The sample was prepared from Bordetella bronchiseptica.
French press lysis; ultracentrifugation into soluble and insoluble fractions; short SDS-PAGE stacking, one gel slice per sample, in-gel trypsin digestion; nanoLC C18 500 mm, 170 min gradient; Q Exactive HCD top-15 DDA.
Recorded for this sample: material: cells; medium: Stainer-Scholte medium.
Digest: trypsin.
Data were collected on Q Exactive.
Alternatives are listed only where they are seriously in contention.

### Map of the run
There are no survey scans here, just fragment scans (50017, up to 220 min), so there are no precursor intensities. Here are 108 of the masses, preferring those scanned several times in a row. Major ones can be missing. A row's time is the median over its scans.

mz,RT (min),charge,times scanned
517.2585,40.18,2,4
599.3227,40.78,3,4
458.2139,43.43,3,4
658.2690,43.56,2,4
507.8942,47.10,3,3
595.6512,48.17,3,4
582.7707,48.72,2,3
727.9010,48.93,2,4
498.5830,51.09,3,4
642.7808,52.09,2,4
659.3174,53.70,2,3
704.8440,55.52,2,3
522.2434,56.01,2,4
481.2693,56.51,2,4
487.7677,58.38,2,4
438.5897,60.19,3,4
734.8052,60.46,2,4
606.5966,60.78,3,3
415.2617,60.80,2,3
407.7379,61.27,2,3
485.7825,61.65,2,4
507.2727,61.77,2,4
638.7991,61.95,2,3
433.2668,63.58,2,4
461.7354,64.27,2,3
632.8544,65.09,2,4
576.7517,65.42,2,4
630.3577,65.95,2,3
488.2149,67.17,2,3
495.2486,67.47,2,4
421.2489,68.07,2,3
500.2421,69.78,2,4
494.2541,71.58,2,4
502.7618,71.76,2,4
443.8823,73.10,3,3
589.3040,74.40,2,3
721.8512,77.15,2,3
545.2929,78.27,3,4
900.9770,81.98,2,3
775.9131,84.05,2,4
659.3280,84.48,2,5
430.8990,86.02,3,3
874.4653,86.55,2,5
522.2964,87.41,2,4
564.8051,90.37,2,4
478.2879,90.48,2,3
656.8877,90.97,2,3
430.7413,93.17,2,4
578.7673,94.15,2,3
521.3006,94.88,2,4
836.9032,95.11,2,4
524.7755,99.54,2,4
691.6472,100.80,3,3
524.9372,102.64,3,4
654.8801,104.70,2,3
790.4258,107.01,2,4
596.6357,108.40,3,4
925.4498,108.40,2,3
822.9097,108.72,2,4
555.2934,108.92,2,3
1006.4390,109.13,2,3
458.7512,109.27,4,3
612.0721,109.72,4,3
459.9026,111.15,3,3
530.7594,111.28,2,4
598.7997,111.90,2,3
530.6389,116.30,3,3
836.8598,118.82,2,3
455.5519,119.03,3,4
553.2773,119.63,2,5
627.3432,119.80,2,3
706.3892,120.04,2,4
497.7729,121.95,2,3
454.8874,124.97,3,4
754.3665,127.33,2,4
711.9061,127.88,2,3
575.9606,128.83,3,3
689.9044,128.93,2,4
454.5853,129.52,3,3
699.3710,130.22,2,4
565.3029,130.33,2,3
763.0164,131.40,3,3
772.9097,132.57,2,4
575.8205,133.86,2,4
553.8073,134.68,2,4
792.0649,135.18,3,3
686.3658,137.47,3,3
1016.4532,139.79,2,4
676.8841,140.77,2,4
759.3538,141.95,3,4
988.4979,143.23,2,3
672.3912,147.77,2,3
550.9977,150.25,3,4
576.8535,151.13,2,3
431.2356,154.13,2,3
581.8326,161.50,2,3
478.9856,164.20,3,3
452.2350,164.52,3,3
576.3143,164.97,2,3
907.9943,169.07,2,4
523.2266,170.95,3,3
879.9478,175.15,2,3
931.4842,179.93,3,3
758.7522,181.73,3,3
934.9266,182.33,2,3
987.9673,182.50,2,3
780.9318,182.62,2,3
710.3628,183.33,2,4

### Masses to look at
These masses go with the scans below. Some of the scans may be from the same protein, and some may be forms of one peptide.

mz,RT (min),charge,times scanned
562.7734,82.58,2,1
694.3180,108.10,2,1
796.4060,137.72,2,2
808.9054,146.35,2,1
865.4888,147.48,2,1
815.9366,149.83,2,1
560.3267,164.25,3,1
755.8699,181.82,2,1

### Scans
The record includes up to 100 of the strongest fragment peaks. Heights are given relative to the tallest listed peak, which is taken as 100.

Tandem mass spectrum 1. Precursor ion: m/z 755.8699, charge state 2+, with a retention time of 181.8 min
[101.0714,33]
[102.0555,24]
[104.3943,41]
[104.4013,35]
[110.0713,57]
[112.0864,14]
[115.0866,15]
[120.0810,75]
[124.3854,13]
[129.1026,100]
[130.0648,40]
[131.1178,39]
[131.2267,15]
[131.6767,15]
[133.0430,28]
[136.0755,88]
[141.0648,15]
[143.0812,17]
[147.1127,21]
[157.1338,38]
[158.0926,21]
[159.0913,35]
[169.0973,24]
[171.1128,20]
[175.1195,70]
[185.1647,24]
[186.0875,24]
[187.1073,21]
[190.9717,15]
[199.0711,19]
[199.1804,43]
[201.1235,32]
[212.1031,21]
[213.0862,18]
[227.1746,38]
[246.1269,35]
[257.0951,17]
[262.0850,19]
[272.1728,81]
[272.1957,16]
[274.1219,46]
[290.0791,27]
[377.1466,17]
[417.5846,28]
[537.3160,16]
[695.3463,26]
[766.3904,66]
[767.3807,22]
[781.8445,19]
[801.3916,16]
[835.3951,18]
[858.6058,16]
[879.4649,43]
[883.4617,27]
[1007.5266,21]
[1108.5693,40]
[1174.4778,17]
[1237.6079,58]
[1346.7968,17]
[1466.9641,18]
Likeliest peptide: IC[Carbamidomethyl]ETQIAFFEPR
Est. probability: 99%
From: Peptidase, M61 glycyl aminopeptidase family protein (L490_4441, A0ABR4RLR6)
Explained peaks:
272.1728	y2
120.0810	Imm-F
175.1195	y1
766.3904	y6
1237.6079	y10
274.1219	b2
879.4649	y7
1108.5693	y9
246.1269	a2
101.0714	Imm-Q
133.0430	Imm-C(cam)
695.3463	y5
102.0555	Imm-E
1007.5266	y8
158.0926	y1-NH3
112.0864	Imm-R-NH3

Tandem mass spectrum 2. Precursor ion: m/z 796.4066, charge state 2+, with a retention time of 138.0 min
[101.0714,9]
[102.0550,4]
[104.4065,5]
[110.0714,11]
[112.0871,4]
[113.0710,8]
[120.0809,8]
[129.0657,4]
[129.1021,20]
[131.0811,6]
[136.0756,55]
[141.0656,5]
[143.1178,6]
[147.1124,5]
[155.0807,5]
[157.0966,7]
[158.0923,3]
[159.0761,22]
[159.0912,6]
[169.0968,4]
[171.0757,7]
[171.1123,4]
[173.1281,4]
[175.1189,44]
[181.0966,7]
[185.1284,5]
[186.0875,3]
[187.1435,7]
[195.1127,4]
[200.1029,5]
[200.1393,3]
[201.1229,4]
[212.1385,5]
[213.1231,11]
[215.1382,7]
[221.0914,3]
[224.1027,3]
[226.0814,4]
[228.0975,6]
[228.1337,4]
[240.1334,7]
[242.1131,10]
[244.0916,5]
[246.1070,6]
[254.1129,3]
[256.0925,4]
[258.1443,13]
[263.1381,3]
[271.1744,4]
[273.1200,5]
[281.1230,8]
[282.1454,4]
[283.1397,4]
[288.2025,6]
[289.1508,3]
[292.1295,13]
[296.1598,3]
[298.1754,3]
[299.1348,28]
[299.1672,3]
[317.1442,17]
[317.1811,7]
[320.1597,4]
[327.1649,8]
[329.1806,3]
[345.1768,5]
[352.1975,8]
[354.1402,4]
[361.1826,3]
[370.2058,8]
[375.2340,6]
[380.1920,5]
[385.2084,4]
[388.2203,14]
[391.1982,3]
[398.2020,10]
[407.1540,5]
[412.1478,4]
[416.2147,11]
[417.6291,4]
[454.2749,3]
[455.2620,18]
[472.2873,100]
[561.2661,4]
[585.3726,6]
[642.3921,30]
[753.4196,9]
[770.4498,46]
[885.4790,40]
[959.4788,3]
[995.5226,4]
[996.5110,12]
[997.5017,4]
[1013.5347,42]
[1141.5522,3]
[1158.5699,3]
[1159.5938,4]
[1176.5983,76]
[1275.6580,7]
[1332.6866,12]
Likeliest peptide: ASTGVYQDQGLPSLR
Est. probability: 99%
From: Molybdopterin adenylyltransferase (mog, A0A0H3LSU2)
Explained peaks:
472.2873	y4
1176.5983	y10
136.0756	Imm-Y
770.4498	y7
175.1189	y1
1013.5347	y9
885.4790	y8
642.3921	y6
299.1348	b4-H2O
159.0761	b2
129.1021	GV-CO internal
455.2620	y4-NH3
317.1442	b4
388.2203	a5
258.1443	TGV internal
292.1295	YQ internal
1332.6866	y12
996.5110	y9-NH3
416.2147	b5
398.2020	b5-H2O
242.1131	b3-H2O
753.4196	y7-NH3
101.0714	Imm-Q
240.1334	TGV-H2O internal
1275.6580	y11
157.0966	GV internal
375.2340	y3
246.1070	STG internal
585.3726	y5
228.0975	STG-H2O internal
143.1178	GL-CO internal
288.2025	y2
131.0811	a2
244.0916	QD internal
407.1540	YQD internal
345.1768	STGV internal
141.0656	b2-H2O
171.1123	GL internal
173.1281	SL-CO internal
112.0871	Imm-R-NH3
271.1744	y2-NH3
320.1597	GVY internal
561.2661	b6-H2O
201.1229	SL internal
995.5226	y9-H2O
289.1508	a4
158.0923	y1-NH3
454.2749	y4-H2O
263.1381	VY internal
186.0875	QG internal
298.1754	LPS internal
391.1982	VYQ internal

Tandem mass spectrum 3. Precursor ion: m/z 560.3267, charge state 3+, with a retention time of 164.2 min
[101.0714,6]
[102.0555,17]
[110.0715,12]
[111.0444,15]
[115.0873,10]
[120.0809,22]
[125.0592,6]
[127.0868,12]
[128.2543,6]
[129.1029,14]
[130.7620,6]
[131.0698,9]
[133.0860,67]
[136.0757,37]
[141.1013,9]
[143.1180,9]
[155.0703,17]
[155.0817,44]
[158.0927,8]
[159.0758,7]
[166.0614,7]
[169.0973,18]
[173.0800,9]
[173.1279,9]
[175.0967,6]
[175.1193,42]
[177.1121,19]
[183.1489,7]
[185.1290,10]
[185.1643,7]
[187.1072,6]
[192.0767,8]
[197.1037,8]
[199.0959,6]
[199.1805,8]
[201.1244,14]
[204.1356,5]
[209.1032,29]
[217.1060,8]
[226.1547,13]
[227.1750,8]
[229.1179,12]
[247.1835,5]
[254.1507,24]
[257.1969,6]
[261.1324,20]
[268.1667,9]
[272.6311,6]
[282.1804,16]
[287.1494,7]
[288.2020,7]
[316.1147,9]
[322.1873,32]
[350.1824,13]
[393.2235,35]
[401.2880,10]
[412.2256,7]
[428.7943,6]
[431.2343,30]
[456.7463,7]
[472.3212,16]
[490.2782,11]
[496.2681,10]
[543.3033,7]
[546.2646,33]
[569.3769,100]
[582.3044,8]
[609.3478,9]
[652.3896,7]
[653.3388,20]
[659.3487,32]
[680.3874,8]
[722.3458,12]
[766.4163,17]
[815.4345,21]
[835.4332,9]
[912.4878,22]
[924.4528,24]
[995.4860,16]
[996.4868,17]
Likeliest peptide: GRPQGLAEDALPALIR via the M+2 peak
Est. probability: 90%
From: Peptidase, M61 glycyl aminopeptidase family protein (L490_4441, A0ABR4RLR6)
Explained peaks:
569.3769	y5
175.1193	y1
924.4528	b9
996.4868	b10 isotope
102.0555	Imm-E
282.1804	ALP internal
472.3212	y4
995.4860	b10
490.2782	y9-H2O++
496.2681	b5
401.2880	y3
316.1147	AED internal
609.3478	b6
680.3874	b7
158.0927	y1-NH3
197.1037	b2-NH3
288.2020	y2
652.3896	a7
101.0714	Imm-Q

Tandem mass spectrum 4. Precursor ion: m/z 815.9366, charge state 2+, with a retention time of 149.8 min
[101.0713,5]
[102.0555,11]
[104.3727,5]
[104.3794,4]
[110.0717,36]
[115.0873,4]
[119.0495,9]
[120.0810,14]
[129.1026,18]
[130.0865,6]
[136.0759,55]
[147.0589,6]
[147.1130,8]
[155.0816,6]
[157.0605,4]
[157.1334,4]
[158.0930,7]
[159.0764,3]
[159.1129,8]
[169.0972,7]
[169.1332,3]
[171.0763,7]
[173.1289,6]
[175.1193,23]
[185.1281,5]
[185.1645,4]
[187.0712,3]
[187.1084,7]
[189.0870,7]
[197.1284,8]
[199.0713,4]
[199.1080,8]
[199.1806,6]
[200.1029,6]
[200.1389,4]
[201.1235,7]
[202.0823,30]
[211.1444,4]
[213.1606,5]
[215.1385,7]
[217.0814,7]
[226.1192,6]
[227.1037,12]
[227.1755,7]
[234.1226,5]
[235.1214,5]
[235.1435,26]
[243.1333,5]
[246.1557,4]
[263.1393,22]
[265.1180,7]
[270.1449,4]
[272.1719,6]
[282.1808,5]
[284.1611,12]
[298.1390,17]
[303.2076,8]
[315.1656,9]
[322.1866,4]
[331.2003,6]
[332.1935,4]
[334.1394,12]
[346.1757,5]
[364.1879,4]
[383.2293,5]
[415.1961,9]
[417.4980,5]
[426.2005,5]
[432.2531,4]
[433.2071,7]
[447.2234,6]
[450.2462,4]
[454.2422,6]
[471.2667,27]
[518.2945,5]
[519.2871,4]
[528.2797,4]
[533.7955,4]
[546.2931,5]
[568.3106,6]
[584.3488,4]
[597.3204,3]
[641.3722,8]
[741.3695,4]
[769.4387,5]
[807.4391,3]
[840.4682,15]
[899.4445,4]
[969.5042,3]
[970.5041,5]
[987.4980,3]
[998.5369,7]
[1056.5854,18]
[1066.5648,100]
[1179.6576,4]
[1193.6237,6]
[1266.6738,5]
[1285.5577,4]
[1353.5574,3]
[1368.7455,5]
Likeliest peptide: VYTSLPEAQGLPGAAR via the M+1 peak
Est. probability: 99%
From: Peptidase, M61 glycyl aminopeptidase family protein (L490_4441, A0ABR4RLR6)
Explained peaks:
1066.5648	y11
136.0759	Imm-Y
471.2667	y5
235.1435	a2
175.1193	y1
263.1393	b2
298.1390	PEA internal
840.4682	y9
102.0555	Imm-E
641.3722	y7
433.2071	b4-H2O
158.0930	y1-NH3
200.1029	GAA internal
226.1192	PGA internal
454.2422	y5-NH3
1266.6738	y13
346.1757	b3-H2O
769.4387	y8
970.5041	y10 isotope
546.2931	b5-H2O
101.0713	Imm-Q
426.2005	PEAQ internal
584.3488	y6
364.1879	b3
246.1557	y2
1179.6576	y12
969.5042	y10

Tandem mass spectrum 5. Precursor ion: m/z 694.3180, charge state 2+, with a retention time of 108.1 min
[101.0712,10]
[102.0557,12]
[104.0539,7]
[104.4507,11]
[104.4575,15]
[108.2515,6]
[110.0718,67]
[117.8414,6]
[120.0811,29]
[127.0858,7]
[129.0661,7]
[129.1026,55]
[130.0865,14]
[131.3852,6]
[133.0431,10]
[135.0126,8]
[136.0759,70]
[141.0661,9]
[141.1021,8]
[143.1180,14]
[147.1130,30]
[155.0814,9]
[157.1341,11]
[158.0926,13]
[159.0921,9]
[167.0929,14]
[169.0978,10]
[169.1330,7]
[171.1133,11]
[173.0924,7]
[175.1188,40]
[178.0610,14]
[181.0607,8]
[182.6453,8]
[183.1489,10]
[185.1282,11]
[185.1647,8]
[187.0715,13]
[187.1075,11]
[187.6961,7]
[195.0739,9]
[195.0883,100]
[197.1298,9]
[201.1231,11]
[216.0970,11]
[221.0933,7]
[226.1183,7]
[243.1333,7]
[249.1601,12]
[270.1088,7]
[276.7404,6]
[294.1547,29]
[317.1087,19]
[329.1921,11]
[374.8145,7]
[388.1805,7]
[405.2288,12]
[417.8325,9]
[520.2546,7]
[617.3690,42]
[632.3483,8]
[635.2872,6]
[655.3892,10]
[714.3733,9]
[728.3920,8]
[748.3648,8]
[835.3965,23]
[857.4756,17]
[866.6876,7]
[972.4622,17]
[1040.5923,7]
Likeliest peptide: DSGGVHSLDDVMR
Est. probability: 99%
From: Peptidase, M61 glycyl aminopeptidase family protein (L490_4441, A0ABR4RLR6)
Explained peaks:
110.0718	Imm-H
175.1188	y1
294.1547	GVH internal
835.3965	y7
317.1087	b4
972.4622	y8
158.0926	y1-NH3
405.2288	y3
748.3648	y6
520.2546	y4
104.0539	Imm-M
635.2872	y5

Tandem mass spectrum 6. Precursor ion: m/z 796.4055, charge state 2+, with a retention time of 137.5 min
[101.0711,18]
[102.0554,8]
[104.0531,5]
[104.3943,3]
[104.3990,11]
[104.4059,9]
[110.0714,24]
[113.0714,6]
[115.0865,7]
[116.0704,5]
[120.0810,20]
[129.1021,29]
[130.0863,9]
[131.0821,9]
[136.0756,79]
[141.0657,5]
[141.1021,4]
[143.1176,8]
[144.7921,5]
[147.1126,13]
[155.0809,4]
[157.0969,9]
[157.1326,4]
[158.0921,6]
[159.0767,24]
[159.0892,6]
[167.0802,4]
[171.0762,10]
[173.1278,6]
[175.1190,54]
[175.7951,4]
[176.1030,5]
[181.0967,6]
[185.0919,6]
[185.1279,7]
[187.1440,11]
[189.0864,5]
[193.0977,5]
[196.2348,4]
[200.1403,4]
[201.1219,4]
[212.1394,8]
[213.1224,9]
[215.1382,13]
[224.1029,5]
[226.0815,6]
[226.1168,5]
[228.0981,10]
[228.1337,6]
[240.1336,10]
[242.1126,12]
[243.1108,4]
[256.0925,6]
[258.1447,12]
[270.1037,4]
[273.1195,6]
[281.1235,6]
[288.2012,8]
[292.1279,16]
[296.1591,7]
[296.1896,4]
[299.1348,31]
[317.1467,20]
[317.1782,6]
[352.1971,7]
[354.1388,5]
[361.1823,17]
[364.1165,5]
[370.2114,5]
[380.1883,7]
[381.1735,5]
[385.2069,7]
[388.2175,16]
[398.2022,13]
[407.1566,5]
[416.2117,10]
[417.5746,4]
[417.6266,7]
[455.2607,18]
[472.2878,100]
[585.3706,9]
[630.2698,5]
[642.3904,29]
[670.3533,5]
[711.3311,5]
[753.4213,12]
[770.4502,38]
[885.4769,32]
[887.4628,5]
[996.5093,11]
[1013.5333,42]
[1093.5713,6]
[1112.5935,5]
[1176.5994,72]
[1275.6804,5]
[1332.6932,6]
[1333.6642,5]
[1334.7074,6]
Same precursor as scan 2. Recurring here: that scan's y5, y6, y7, y8, y9, y10, y11 and y12.
Likeliest peptide: ASTGVYQDQGLPSLR
Est. probability: 99%
From: Molybdopterin adenylyltransferase (mog, A0A0H3LSU2)
Explained peaks:
472.2878	y4
136.0756	Imm-Y
1176.5994	y10
175.1190	y1
1013.5333	y9
770.4502	y7
885.4769	y8
299.1348	b4-H2O
642.3904	y6
129.1021	GV-CO internal
159.0767	b2
317.1467	b4
455.2607	y4-NH3
101.0711	Imm-Q
292.1279	YQ internal
388.2175	a5
398.2022	b5-H2O
242.1126	b3-H2O
753.4213	y7-NH3
258.1447	TGV internal
996.5093	y9-NH3
240.1336	TGV-H2O internal
171.0762	ST-H2O internal
416.2117	b5
585.3706	y5
131.0821	a2
157.0969	GV internal
288.2012	y2
1332.6932	y12
158.0921	y1-NH3
173.1278	SL-CO internal
185.0919	PS internal
189.0864	ST internal
141.0657	b2-H2O
407.1566	YQD internal
1275.6804	y11
167.0802	PS-H2O internal
201.1219	SL internal

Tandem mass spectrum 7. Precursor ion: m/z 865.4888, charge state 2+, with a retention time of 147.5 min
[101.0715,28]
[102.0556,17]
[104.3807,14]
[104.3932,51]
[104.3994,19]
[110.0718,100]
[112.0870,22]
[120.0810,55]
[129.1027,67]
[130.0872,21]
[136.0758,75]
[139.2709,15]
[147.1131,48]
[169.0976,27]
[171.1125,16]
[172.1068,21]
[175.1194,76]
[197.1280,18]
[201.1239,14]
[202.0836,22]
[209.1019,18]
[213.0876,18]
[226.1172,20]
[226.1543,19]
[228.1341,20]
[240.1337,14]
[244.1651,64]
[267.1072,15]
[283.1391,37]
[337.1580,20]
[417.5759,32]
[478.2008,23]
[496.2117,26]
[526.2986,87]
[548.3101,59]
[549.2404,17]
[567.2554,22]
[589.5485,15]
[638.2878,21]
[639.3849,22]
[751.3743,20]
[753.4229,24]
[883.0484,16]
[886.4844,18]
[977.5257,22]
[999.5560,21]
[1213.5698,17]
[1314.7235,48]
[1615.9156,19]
Likeliest peptide: ETAGHAALIINLPGQPK
Est. probability: 90%
From: Molybdopterin adenylyltransferase (mog, A0A0H3LSU2)
Explained peaks:
110.0718	Imm-H
526.2986	y5
129.1027	y1-H2O
244.1651	y2
147.1131	y1
283.1391	PGQ internal
101.0715	Imm-Q
496.2117	b5
753.4229	y7
478.2008	b5-H2O
639.3849	y6
977.5257	b10
567.2554	b6
638.2878	b7
130.0872	y1-NH3
751.3743	b8
226.1543	y2-H2O
213.0876	b2-H2O
549.2404	b6-H2O
102.0556	a1

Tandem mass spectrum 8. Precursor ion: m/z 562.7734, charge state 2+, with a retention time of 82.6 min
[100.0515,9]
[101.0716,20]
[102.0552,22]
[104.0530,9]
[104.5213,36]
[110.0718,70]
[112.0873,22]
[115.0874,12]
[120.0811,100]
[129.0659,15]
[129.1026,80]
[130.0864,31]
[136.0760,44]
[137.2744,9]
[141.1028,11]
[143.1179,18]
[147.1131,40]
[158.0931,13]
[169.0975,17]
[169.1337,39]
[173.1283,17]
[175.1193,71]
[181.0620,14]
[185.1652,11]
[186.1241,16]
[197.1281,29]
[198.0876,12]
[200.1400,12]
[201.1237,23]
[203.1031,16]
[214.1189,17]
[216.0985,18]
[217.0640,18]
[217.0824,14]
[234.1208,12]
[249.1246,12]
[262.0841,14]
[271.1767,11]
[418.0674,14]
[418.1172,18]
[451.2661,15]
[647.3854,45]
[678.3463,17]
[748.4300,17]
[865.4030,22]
Likeliest peptide: M[Oxidation]NDTPVIYR
Est. probability: 80%
From: Peptidase, M61 glycyl aminopeptidase family protein (L490_4441, A0ABR4RLR6), if the peptide is right
Explained peaks:
175.1193	y1
647.3854	y5
136.0760	Imm-Y
112.0873	Imm-R-NH3
748.4300	y6
451.2661	y3
262.0841	b2
158.0931	y1-NH3
198.0876	b2-CH4SO
104.0530	Imm-M

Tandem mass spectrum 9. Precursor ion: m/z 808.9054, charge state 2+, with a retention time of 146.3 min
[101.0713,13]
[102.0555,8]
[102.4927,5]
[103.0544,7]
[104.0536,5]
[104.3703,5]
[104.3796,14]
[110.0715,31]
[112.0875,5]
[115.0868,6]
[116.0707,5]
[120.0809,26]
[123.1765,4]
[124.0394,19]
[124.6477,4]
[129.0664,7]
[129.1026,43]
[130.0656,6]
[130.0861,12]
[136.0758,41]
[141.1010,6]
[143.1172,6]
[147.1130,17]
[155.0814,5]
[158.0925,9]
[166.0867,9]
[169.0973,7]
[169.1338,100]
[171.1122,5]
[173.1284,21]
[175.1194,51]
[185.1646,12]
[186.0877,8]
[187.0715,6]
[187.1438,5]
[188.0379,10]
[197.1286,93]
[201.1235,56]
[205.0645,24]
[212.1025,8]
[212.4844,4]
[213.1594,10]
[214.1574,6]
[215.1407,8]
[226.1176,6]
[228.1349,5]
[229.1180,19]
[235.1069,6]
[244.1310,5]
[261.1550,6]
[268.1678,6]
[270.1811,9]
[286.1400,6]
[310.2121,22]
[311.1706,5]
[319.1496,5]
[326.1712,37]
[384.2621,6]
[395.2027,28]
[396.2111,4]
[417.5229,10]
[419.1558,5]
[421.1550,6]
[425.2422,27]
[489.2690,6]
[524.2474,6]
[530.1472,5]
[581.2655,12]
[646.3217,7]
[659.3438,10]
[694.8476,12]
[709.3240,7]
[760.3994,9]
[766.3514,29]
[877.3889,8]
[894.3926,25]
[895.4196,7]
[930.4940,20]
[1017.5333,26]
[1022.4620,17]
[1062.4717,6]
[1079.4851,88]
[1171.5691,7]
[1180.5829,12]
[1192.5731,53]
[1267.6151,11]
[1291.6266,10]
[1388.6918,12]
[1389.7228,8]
Likeliest peptide: DLPVLGQQGQGEGYR
Est. probability: 99%
From: Peptidase, M61 glycyl aminopeptidase family protein (L490_4441, A0ABR4RLR6)
Explained peaks:
169.1338	PV-CO internal
197.1286	PV internal
1079.4851	y10
201.1235	a2
1192.5731	y11
175.1194	y1
136.0758	Imm-Y
326.1712	b3
766.3514	y7
395.2027	y3
425.2422	b4
310.2121	LPV internal
229.1180	b2
1022.4620	y9
101.0713	Imm-Q
185.1646	VL-CO internal
1388.6918	y13
694.8476	y13++
581.2655	y5
213.1594	VL internal
1291.6266	y12
158.0925	y1-NH3
270.1811	VLG internal
186.0877	GQ internal
102.0555	Imm-E
877.3889	y8-NH3
646.3217	y12++
709.3240	y6
143.1172	LG-CO internal
187.0715	GE internal
1062.4717	y10-NH3
524.2474	y4
171.1122	LG internal
112.0875	Imm-R-NH3

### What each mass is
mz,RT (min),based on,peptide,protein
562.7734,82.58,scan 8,M[Oxidation]NDTPVIYR (uncertain),"Peptidase, M61 glycyl aminopeptidase family protein (A0ABR4RLR6), if the peptide is right"
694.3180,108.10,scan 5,DSGGVHSLDDVMR,"Peptidase, M61 glycyl aminopeptidase family protein (A0ABR4RLR6)"
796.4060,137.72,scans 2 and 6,ASTGVYQDQGLPSLR,mog
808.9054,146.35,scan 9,DLPVLGQQGQGEGYR,"Peptidase, M61 glycyl aminopeptidase family protein (A0ABR4RLR6)"
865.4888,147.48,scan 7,ETAGHAALIINLPGQPK,mog
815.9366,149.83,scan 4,VYTSLPEAQGLPGAAR via the M+1 peak,"Peptidase, M61 glycyl aminopeptidase family protein (A0ABR4RLR6)"
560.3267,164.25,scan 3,GRPQGLAEDALPALIR via the M+2 peak,"Peptidase, M61 glycyl aminopeptidase family protein (A0ABR4RLR6)"
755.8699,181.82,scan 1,IC[Carbamidomethyl]ETQIAFFEPR,"Peptidase, M61 glycyl aminopeptidase family protein (A0ABR4RLR6)"

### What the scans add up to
- Scans 1, 3, 4, 5 and 9: 5 peptides of Peptidase, M61 glycyl aminopeptidase family protein (L490_4441, A0ABR4RLR6). These scans cover residues 145-160, 220-231, 272-286, 415-427 and 440-455 of its 590 residues. Scan 8 may belong here too.
- Scans 2, 6 and 7: 2 peptides of Molybdopterin adenylyltransferase (mog, A0A0H3LSU2). These scans cover residues 30-44 and 140-156 of its 216 residues.